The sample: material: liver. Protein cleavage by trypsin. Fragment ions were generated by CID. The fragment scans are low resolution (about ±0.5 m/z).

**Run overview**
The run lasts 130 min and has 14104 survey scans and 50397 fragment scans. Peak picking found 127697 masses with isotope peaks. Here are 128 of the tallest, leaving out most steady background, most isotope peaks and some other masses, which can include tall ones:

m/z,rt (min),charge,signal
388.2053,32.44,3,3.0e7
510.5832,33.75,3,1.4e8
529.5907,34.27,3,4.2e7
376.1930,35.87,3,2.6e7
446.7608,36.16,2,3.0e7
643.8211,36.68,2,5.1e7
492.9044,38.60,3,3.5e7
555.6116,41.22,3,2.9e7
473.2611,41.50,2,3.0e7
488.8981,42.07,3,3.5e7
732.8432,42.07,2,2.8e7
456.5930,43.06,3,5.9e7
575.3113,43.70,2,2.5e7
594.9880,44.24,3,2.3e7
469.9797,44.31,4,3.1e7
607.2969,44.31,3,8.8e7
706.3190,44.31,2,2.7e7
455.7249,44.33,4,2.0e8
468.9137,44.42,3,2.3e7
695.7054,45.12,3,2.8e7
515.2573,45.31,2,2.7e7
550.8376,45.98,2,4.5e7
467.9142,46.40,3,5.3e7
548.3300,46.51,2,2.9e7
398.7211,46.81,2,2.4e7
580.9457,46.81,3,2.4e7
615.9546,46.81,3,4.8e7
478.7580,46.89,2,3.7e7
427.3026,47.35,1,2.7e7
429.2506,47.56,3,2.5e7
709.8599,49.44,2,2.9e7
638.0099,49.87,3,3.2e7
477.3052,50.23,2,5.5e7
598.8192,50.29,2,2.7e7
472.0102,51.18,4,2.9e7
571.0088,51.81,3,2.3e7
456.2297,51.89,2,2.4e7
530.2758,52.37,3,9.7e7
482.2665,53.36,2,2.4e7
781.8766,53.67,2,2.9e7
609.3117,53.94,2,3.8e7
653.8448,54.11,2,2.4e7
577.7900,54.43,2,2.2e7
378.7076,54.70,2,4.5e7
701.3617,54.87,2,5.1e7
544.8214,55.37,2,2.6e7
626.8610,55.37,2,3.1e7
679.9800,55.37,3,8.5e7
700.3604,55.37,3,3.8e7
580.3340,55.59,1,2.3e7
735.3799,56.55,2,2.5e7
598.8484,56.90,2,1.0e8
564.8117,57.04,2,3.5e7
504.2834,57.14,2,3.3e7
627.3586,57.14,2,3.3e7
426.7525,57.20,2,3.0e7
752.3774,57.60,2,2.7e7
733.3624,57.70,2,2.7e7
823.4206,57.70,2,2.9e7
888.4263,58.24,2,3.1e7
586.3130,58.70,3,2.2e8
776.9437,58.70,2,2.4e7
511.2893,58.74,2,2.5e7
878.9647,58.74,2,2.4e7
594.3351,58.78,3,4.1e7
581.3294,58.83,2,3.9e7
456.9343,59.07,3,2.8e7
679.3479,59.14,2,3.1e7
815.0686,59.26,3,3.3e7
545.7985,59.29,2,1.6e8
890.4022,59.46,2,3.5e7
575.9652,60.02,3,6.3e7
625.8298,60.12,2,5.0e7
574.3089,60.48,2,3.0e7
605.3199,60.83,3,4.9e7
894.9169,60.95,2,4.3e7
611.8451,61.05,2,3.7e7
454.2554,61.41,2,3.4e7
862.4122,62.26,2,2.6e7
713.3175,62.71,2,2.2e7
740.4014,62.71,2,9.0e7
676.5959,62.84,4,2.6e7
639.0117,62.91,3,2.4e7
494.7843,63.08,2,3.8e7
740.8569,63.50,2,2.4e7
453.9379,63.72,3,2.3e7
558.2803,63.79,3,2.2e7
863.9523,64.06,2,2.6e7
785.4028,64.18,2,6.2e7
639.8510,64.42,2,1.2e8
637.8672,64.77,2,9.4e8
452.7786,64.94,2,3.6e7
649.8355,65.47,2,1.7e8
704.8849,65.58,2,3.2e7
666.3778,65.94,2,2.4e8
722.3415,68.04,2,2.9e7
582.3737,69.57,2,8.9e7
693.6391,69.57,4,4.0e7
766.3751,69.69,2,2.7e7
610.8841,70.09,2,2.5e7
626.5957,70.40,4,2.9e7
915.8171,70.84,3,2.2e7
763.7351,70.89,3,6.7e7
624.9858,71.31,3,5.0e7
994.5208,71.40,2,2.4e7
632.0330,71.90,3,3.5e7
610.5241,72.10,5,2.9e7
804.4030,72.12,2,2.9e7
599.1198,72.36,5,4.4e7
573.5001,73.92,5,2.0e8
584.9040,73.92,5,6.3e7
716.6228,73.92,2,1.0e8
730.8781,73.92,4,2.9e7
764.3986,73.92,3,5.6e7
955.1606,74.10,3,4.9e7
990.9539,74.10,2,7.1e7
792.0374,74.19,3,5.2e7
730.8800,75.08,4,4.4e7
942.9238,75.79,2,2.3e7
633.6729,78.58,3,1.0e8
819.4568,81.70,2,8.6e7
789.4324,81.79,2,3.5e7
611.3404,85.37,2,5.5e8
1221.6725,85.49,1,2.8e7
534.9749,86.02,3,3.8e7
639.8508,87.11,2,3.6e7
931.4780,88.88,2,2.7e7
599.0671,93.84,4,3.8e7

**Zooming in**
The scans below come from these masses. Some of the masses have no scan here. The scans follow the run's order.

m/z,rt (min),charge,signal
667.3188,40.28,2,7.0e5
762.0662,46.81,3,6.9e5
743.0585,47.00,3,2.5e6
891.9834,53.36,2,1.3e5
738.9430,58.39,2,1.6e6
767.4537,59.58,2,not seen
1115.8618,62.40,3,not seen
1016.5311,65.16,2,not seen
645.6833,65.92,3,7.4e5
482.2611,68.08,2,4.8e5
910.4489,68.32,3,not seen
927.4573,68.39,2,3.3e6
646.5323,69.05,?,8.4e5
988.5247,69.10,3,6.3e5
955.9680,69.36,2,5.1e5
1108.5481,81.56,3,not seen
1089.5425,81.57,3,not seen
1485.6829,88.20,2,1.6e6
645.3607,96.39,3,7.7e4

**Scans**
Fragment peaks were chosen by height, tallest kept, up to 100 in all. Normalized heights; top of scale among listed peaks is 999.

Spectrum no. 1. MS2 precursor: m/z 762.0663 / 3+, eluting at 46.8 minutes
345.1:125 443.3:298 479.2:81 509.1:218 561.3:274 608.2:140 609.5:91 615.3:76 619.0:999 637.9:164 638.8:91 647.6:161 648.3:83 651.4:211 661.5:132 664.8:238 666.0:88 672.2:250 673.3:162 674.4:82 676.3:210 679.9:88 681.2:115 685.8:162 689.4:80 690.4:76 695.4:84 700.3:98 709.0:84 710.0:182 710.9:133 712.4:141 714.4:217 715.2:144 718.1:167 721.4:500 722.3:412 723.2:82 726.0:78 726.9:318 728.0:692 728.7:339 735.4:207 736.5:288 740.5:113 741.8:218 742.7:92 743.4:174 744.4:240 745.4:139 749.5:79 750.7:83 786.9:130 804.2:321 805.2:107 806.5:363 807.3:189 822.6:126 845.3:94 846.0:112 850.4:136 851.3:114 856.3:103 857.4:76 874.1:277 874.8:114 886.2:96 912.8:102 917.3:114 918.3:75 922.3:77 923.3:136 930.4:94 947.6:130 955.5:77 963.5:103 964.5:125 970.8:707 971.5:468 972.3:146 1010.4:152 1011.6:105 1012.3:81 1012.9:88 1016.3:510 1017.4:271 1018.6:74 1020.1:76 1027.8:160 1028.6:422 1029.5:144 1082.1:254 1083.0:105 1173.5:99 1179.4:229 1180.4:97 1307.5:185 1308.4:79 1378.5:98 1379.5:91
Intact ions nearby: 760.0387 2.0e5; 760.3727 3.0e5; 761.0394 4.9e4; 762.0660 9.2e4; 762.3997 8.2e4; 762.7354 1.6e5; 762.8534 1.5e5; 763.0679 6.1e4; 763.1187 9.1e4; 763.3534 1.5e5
Candidates, best first:
  TQDPAKAPNSPDVLEIEFK(+57.02)K (prob. 50%)
  TQDPAKAPNSPDVLEIE(+57.02)FKK (prob. 20%)
The site of the modification is ambiguous.
Identified fragments (top candidate): y3 (479.2) | y4 (608.2) | y5 (721.4) | y6 (850.4) | y7 (963.5) | y10++ (637.9) | y13++ (786.9) | y14++ (822.6) | y16++ (922.3) | y16+++ (615.3) | y17++ (970.8) | b3 (345.1) | b7 (712.4) | b10 (1010.4) | b13++ (661.5) | b14++ (718.1) | b7-NH3 (695.4) | b10 iso1 (1011.6)

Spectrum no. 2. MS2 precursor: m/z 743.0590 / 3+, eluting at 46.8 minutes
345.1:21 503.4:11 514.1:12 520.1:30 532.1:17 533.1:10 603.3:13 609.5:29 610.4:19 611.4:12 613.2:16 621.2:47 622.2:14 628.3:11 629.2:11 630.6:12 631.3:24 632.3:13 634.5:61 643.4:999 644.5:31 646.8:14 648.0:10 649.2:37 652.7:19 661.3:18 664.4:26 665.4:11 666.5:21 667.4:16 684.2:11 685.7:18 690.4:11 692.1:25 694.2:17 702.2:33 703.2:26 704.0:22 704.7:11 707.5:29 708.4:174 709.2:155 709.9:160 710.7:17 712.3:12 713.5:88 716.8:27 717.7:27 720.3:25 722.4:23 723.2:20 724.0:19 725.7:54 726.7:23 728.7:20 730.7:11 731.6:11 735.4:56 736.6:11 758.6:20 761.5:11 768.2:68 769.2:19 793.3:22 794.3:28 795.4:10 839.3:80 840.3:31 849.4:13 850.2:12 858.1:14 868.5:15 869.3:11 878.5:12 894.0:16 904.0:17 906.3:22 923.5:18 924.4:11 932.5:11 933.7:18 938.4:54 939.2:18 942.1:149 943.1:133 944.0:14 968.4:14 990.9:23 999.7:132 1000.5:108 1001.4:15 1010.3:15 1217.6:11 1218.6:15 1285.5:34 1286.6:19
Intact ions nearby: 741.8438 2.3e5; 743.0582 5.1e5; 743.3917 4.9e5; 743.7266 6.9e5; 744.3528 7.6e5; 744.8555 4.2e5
Candidates, best first:
  TQDPAKAPNSPDVLEIEFKK (prob. 99%)
Identified fragments: y5 (664.4) | y10++ (609.5) | y12++ (709.9) | y17++ (942.1) | y18++ (999.7) | b3 (345.1) | b16++ (839.3) | y5 iso1 (665.4)

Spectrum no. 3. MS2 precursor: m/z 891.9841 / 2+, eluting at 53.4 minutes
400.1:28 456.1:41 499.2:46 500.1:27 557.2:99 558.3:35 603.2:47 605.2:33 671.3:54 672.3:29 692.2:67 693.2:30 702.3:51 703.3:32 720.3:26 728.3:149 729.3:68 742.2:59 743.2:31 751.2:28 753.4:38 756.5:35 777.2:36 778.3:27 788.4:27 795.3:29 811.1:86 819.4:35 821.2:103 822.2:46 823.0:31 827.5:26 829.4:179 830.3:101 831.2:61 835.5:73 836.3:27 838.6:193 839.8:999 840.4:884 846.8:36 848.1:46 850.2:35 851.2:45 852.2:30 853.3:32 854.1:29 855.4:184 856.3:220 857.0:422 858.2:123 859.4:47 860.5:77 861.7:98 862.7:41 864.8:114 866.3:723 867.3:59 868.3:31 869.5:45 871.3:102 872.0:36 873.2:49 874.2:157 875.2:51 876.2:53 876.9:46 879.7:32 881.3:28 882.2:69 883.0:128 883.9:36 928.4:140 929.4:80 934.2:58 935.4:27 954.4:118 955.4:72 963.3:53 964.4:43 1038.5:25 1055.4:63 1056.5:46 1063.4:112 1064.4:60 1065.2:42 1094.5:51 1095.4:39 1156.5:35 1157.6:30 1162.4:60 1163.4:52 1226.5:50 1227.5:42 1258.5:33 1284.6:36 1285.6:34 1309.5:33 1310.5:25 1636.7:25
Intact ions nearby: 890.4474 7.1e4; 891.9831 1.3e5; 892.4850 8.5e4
Candidates, best first:
  (+57.02)-VDQVQDIVTGNPTVIK (prob. 75%)
Identified fragments: y5 (557.2) | y6 (671.3) | y7 (728.3) | y8 (829.4) | y9 (928.4) | y11 (1156.5) | y12 (1284.6) | b3 (400.1) | b4 (499.2) | b6 (742.2) | b7 (855.4) | b8 (954.4) | b9 (1055.4) | b11 (1226.5) | b15 (1636.7) | b9-NH3 (1038.5) | b10-H2O (1094.5) | precursor-H2O++ (883.0) | y5 iso1 (558.3) | y6 iso1 (672.3) | y7 iso1 (729.3) | b6 iso1 (743.2) | y8 iso1 (830.3) | y9 iso1 (929.4) | b8 iso1 (955.4) | b9 iso1 (1056.5) | y11 iso1 (1157.6) | b11 iso1 (1227.5) | y12 iso1 (1285.6)

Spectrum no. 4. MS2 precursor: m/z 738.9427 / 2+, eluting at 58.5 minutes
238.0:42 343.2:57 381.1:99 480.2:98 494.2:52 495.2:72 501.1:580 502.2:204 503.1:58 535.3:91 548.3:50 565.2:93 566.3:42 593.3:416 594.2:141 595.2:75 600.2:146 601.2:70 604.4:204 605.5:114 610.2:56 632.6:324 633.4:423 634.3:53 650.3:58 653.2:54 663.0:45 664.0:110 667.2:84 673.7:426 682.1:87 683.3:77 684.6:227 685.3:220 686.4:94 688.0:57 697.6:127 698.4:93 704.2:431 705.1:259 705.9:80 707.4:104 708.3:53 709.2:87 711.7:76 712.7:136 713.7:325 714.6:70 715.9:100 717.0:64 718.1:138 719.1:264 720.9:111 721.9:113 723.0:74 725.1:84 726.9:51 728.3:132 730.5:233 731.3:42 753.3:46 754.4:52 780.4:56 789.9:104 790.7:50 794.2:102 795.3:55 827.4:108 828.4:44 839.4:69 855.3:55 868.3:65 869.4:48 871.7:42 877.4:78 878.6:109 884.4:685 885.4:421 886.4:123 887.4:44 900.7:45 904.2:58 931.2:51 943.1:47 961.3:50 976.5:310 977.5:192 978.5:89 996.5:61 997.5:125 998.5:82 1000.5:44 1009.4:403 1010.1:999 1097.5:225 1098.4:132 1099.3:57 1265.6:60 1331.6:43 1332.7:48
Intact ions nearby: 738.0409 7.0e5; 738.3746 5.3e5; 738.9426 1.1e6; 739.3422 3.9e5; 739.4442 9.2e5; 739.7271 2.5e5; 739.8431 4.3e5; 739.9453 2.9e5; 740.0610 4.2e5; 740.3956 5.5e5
Candidates, best first:
  VLGPLIGVQVPQEK (prob. 99%)
Identified fragments: y4 (501.1) | y5 (600.2) | y6 (728.3) | y7 (827.4) | y8 (884.4) | y9 (997.5) | y11++ (604.4) | y12++ (632.6) | b5 (480.2) | b6 (593.3) | b7 (650.3) | b9 (877.4) | b10 (976.5) | y4 iso1 (502.2) | b6 iso1 (594.2) | y5 iso1 (601.2) | y7 iso1 (828.4) | y8 iso1 (885.4) | b10 iso1 (977.5) | y9 iso1 (998.5)

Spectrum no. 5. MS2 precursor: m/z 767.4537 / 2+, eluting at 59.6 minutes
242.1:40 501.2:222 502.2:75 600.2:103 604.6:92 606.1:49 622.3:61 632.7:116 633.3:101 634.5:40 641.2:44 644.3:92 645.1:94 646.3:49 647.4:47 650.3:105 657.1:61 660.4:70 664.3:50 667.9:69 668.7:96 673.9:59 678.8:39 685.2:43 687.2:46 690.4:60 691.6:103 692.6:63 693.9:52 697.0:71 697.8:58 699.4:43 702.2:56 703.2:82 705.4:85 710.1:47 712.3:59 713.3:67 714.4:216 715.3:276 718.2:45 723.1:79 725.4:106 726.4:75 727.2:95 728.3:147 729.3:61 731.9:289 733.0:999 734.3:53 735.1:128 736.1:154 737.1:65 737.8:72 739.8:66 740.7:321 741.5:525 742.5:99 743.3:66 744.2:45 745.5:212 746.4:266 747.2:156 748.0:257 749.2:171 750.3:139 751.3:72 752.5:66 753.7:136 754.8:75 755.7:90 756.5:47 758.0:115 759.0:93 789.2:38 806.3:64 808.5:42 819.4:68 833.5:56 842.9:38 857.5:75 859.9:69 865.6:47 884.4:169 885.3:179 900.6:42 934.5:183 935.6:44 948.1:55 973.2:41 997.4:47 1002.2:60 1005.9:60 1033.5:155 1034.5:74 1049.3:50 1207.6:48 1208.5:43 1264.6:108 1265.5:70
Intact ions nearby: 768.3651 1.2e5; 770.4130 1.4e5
Candidates, best first:
  (+57.02)-VLGPLIGVQVPQEK (prob. 35%)
Identified fragments: y4 (501.2) | y5 (600.2) | y6 (728.3) | y8 (884.4) | y9 (997.4) | y11 (1207.6) | y12 (1264.6) | y12++ (632.7) | b6 (650.3) | b8 (806.3) | b9 (934.5) | b10 (1033.5) | a2 (242.1) | a6 (622.3) | y4 iso1 (502.2) | y6 iso1 (729.3) | b9 iso1 (935.6) | b10 iso1 (1034.5) | y11 iso1 (1208.5) | y12 iso1 (1265.5)

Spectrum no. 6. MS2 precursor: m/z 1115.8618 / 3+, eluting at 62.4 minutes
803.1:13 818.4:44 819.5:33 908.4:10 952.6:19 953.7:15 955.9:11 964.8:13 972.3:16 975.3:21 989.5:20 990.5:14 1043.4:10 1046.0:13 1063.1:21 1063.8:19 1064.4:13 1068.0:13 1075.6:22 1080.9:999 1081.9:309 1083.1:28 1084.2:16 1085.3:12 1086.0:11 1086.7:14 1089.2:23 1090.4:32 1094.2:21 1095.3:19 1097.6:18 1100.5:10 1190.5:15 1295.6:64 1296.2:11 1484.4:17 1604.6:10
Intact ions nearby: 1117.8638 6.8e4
Candidates, best first:
  HPFERIATPFQVYSWTAPQAEHAMDC(+57.02)VR selected as M+1 (prob. 35%)
Identified fragments: y11-H2O (1295.6)

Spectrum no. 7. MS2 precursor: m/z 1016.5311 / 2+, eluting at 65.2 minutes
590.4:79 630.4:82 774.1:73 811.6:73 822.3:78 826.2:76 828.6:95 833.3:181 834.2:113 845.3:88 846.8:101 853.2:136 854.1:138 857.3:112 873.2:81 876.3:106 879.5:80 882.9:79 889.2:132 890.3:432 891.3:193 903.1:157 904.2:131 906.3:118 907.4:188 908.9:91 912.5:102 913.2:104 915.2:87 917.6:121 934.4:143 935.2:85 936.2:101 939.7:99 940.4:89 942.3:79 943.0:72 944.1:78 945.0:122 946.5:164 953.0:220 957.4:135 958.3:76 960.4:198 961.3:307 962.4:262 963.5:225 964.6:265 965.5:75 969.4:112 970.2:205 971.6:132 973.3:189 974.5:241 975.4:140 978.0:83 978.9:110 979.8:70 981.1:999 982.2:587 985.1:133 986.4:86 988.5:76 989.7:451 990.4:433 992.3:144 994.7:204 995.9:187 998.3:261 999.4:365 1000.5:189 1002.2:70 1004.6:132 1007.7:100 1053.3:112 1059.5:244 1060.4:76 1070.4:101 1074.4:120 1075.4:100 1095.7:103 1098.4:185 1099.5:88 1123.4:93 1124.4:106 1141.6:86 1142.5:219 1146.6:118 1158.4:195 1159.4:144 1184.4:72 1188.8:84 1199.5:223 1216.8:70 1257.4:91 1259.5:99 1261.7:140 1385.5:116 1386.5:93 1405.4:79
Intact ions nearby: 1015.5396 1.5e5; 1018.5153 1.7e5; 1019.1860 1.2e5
Candidates, best first: unknown

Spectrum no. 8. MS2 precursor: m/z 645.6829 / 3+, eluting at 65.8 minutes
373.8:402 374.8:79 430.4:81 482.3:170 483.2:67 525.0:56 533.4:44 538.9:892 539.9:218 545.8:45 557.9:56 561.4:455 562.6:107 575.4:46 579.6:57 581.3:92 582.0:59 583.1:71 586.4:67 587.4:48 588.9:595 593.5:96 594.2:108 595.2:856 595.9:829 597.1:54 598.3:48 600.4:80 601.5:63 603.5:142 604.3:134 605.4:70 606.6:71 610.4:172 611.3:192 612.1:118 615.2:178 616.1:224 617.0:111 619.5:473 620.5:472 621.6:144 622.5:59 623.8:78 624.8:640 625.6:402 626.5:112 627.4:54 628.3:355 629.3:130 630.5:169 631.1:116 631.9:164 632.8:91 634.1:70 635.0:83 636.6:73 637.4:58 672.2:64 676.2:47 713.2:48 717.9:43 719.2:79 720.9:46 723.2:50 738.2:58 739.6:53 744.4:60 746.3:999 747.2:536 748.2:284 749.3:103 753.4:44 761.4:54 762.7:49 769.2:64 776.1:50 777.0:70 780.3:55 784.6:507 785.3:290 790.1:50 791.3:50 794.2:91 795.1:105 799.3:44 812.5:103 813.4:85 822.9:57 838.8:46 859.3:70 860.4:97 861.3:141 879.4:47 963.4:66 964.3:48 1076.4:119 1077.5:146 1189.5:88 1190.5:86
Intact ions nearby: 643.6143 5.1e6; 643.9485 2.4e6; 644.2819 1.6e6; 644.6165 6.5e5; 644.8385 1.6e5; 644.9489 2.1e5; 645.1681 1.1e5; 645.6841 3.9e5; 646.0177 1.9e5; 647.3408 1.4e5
Candidates, best first:
  (+57.02)-VGEGEHAILLLPGMLGSGK (prob. 30%)
Identified fragments: y8 (746.3) | y8++ (373.8) | y9 (859.3) | y9++ (430.4) | y17++ (861.3) | b9 (963.4) | b9++ (482.3) | b10 (1076.4) | b10++ (538.9) | b11 (1189.5) | b11++ (595.2) | y8 iso1 (747.2) | b9 iso1 (964.3)

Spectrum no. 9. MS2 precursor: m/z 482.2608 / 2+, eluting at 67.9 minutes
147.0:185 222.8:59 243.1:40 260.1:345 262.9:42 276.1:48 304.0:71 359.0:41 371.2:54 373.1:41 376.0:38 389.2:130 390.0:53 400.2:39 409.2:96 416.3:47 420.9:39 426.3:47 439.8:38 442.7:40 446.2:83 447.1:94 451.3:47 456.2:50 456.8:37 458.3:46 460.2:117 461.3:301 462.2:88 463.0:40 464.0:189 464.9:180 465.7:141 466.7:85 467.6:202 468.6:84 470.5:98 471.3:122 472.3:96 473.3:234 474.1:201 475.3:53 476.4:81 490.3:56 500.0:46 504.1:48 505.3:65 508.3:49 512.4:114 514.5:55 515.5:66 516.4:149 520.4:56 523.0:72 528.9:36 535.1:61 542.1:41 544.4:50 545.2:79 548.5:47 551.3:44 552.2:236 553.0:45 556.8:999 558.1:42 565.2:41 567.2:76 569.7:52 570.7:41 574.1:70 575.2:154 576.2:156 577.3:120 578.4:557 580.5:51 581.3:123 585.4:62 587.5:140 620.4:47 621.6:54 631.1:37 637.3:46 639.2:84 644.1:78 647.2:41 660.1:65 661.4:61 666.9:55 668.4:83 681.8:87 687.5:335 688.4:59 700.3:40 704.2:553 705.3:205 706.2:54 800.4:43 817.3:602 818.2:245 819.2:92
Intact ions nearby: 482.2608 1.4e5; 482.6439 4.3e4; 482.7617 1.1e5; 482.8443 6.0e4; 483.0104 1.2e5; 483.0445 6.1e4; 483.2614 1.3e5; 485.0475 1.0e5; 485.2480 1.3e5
Candidates, best first:
  (+57.02)-FVSLAELQ (prob. 55%)
Identified fragments: y1 (147.0) | y2 (260.1) | y3 (389.2) | y4 (460.2) | b2 (304.0) | b4 (504.1) | b5 (575.2) | b6 (704.2) | b7 (817.3) | y2-NH3 (243.1) | b3-H2O (373.1) | a2 (276.1) | precursor-H2O++ (473.3) | b6 iso1 (705.3) | b7 iso1 (818.2)

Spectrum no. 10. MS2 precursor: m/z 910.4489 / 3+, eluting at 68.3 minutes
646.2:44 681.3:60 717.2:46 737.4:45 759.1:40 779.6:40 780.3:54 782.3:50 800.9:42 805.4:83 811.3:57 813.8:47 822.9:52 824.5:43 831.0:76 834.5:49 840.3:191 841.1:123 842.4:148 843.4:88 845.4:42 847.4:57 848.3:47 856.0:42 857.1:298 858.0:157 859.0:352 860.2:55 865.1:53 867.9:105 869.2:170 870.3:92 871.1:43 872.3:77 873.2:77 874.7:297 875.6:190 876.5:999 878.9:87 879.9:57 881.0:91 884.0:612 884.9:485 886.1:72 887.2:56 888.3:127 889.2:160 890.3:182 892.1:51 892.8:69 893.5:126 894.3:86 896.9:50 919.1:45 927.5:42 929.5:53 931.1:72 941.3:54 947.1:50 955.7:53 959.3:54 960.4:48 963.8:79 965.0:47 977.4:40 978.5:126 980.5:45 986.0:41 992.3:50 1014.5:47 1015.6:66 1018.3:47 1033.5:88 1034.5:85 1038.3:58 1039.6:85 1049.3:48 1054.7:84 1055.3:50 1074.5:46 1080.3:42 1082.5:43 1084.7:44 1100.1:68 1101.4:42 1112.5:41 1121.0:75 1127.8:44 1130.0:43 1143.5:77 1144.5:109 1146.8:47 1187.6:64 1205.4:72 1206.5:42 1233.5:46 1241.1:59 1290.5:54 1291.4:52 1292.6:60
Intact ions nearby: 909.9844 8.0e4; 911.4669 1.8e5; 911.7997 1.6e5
Candidates, best first:
  (+57.02)-IDGASPLDKVC(+57.02)LIGC(+57.02)GFSTGYGSAVK (prob. 15%)
  IDGASPLD(+57.02)KVC(+57.02)LIGC(+57.02)GFSTGYGSAVK (prob. 10%)
  IDGASPLDK(+57.02)VC(+57.02)LIGC(+57.02)GFSTGYGSAVK (prob. 10%)
The site of the modification is ambiguous.
Identified fragments (top candidate): y7 (681.3) | y8 (782.3) | y13 (1290.5) | y17++ (888.3) | y13 iso1 (1291.4)

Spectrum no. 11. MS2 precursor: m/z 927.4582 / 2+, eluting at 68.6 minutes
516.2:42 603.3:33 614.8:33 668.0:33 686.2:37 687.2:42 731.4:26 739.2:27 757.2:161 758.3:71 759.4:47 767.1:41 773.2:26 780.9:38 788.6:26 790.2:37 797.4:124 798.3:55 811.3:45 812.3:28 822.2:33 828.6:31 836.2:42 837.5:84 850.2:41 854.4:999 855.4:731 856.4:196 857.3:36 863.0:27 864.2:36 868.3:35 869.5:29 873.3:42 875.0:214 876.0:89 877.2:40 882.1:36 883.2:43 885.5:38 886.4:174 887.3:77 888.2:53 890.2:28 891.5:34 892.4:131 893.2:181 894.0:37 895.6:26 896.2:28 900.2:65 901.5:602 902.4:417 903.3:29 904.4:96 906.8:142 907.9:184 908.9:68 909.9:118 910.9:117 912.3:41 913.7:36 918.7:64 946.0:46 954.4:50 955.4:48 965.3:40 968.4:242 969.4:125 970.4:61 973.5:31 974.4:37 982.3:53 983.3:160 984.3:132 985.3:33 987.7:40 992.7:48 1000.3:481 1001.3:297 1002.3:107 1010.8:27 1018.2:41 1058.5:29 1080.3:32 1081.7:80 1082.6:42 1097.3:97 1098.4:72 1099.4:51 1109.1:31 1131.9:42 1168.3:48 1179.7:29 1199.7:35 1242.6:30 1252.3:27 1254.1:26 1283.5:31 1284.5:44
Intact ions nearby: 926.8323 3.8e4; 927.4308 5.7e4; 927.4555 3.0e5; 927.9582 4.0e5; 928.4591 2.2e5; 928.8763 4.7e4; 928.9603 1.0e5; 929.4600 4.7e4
Candidates, best first:
  IFFYDAENPPGSEVLR (prob. 99%)
Identified fragments: y4 (516.2) | y5 (603.3) | y8 (854.4) | y9 (968.4) | y12 (1283.5) | y14++ (797.4) | b5 (686.2) | b7 (886.4) | b8 (1000.3) | b7-H2O (868.3) | b8-H2O (982.3) | b8-NH3 (983.3) | b6 or y7 (757.2) | b9 or y10 (1097.3) | b7 iso1 (887.3) | y9 iso1 (969.4) | b8 iso1 (1001.3)

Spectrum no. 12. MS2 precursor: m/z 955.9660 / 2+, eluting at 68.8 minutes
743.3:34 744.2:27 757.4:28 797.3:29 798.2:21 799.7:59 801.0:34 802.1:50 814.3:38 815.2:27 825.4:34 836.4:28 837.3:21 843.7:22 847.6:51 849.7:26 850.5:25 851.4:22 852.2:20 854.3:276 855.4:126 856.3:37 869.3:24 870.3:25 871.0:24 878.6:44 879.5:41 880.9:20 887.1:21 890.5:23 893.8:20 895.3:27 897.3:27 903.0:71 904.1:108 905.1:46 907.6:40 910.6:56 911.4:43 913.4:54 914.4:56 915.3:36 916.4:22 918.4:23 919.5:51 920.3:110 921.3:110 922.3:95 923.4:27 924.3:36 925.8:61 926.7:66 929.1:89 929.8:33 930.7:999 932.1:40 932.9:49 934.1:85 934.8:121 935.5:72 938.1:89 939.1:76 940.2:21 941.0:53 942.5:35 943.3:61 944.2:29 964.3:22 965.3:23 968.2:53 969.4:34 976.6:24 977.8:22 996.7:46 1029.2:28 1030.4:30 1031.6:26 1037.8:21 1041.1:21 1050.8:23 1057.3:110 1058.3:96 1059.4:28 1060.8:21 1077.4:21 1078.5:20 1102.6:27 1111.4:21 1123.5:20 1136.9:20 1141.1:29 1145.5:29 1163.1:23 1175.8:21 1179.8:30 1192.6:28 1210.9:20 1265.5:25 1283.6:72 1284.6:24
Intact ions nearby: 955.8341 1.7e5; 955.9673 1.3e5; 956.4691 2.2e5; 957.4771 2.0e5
Candidates, best first:
  (+57.02)-IFFYDAENPPGSEVLR (prob. 40%)
Identified fragments: y7 (757.4) | y8 (854.3) | b5 (743.3) | b6 (814.3) | b7 (943.3) | b8 (1057.3) | y12-H2O (1265.5) | y8 iso1 (855.4) | b7 iso1 (944.2)

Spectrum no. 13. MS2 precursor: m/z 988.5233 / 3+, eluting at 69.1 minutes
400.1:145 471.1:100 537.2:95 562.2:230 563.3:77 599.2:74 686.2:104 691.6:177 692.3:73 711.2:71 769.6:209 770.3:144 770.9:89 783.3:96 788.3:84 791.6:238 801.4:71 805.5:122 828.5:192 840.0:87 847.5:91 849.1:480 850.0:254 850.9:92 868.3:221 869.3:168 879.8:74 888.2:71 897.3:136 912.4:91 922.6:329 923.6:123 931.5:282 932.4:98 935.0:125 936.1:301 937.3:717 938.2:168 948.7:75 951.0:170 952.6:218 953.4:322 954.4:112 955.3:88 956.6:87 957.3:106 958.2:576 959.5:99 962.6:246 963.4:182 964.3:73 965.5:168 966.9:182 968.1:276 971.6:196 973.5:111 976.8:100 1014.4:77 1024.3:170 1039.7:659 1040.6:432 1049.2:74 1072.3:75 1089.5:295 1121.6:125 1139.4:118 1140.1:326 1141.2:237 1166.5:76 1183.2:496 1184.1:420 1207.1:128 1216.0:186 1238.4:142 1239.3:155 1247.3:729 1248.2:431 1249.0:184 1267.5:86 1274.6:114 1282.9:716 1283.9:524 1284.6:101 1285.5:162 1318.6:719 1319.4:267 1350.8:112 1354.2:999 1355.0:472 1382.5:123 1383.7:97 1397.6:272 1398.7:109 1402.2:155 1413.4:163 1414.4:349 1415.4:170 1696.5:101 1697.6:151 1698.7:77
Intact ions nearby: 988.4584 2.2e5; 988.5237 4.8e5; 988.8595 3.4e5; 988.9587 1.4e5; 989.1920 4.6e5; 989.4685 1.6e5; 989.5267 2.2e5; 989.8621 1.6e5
Candidates, best first:
  (+57.02)-LSAAAQSTVYAFSARPLTGGEPVSLGSLR (prob. 90%)
Identified fragments: y8 (828.5) | y10 (1014.4) | y14++ (692.3) | y16++ (805.5) | y17++ (849.1) | y18++ (922.6) | y19++ (958.2) | y20++ (1039.7) | y21++ (1089.5) | y22++ (1140.1) | y23++ (1183.2) | y24++ (1247.3) | y25++ (1282.9) | y26++ (1318.6) | y27++ (1354.2) | b4 (400.1) | b5 (471.1) | b6 (599.2) | b7 (686.2) | b12 (1267.5) | b15++ (791.6) | b23++ (1166.5) | y15++ or b8-NH3 (770.3) | b16++ or y17-H2O++ (840.0)

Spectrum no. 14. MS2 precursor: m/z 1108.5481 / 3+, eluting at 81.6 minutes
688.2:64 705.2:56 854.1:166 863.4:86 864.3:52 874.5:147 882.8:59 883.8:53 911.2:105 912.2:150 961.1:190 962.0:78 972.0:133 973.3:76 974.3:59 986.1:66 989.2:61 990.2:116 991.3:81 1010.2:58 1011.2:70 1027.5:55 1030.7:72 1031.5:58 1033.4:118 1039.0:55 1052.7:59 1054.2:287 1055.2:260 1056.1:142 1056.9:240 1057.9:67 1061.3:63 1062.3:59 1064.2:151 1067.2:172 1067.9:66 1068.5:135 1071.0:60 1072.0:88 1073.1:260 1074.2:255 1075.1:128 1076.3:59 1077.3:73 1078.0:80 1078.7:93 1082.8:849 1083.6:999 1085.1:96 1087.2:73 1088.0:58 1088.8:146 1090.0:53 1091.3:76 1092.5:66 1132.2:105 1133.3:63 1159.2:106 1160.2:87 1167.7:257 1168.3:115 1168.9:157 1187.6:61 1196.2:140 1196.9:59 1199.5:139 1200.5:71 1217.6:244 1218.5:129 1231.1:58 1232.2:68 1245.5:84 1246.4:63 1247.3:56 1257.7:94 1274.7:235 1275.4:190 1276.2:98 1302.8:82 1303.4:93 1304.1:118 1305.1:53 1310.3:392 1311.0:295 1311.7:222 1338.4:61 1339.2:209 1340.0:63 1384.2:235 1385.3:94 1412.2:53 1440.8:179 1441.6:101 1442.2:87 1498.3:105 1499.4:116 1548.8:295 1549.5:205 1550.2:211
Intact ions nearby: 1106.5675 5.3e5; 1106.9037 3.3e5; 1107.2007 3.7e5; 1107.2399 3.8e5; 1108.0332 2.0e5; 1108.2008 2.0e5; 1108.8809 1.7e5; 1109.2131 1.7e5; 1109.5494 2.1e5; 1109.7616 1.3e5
Candidates, best first: no confident match

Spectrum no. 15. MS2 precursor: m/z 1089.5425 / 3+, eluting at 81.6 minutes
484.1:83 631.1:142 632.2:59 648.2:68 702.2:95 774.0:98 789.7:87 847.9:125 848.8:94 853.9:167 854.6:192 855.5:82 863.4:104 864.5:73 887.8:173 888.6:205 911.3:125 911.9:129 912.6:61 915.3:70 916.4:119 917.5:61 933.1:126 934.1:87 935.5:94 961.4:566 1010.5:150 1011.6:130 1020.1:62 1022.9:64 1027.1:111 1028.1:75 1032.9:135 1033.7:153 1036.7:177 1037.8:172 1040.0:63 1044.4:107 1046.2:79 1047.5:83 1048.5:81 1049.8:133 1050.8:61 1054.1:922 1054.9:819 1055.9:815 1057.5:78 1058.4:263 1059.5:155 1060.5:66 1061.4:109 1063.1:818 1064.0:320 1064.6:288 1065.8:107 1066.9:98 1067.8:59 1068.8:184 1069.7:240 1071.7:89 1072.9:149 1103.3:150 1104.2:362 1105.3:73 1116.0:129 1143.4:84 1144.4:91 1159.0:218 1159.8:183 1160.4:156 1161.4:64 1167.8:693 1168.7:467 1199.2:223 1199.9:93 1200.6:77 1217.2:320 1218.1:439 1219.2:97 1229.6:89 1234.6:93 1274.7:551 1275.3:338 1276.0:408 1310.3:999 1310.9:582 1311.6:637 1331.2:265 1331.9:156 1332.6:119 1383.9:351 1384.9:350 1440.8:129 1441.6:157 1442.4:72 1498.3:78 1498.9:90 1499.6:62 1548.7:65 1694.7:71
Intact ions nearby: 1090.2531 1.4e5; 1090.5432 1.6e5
Candidates, best first:
  GLTDNFADVQVSVVDC(+57.02)PDLTKEPFTFPVR (prob. 99%)
Identified fragments: y7 (863.4) | y13++ (774.0) | y14++ (853.9) | y15++ (911.9) | y16++ (961.4) | y17++ (1010.5) | y18++ (1054.1) | y20++ (1167.8) | y21++ (1217.2) | y22++ (1274.7) | y23++ (1310.3) | y24++ (1383.9) | y25++ (1440.8) | y26++ (1498.3) | y27++ (1548.7) | b6 (648.2) | b10 (1061.4) | b11 (1160.4) | b5-NH3 (484.1) | b9-NH3 (916.4) | b12-H2O (1229.6) | y7 iso1 (864.5) | b9-NH3 iso1 (917.5) | b11 iso1 (1161.4)

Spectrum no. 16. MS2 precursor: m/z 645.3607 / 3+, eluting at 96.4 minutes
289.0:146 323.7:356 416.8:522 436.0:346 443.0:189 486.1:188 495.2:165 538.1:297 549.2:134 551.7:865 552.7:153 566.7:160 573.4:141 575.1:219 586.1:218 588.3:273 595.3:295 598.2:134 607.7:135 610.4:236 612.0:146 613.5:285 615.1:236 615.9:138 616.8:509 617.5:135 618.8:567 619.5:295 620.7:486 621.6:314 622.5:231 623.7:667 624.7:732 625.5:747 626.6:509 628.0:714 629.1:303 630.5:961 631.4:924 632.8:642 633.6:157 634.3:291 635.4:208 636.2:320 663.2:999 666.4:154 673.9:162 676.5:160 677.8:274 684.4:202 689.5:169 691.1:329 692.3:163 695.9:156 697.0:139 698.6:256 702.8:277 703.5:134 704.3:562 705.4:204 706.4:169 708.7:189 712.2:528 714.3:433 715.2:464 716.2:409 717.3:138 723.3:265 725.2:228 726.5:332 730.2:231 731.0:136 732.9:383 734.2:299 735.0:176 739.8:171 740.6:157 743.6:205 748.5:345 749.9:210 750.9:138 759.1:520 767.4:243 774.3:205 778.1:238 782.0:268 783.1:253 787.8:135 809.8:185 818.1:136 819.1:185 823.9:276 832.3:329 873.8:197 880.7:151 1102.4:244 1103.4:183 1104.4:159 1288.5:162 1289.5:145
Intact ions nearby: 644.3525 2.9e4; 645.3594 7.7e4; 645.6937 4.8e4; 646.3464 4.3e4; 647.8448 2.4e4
Candidates, best first:
  SSLFRVLGELWPLFGGR (prob. 99%)
Identified fragments: y3 (289.0) | y4 (436.0) | y5 (549.2) | y6++ (323.7) | y7 (832.3) | y7++ (416.8) | y9++ (538.1) | b10++ (551.7) | b13++ (749.9) | b5-H2O (573.4) | y14++ or b14++ (823.9) | y15++ or b16++ (880.7)

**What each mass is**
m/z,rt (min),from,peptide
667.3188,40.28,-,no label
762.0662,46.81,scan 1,TQDPAKAPNSPDVLEIEFK(+57.02)K (only a guess)
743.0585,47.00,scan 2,TQDPAKAPNSPDVLEIEFKK
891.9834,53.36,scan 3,(+57.02)-VDQVQDIVTGNPTVIK (uncertain)
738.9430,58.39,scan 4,VLGPLIGVQVPQEK
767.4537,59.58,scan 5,(+57.02)-VLGPLIGVQVPQEK (only a guess)
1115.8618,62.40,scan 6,HPFERIATPFQVYSWTAPQAEHAMDC(+57.02)VR selected as M+1 (only a guess)
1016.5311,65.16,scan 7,no label
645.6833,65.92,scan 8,(+57.02)-VGEGEHAILLLPGMLGSGK (only a guess)
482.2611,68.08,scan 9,(+57.02)-FVSLAELQ (uncertain)
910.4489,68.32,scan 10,(+57.02)-IDGASPLDKVC(+57.02)LIGC(+57.02)GFSTGYGSAVK (only a guess)
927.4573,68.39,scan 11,IFFYDAENPPGSEVLR
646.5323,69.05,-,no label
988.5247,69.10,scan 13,(+57.02)-LSAAAQSTVYAFSARPLTGGEPVSLGSLR
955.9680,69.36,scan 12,(+57.02)-IFFYDAENPPGSEVLR (only a guess)
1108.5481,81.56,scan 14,no label
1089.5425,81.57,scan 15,GLTDNFADVQVSVVDC(+57.02)PDLTKEPFTFPVR
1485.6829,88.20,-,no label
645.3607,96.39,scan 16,SSLFRVLGELWPLFGGR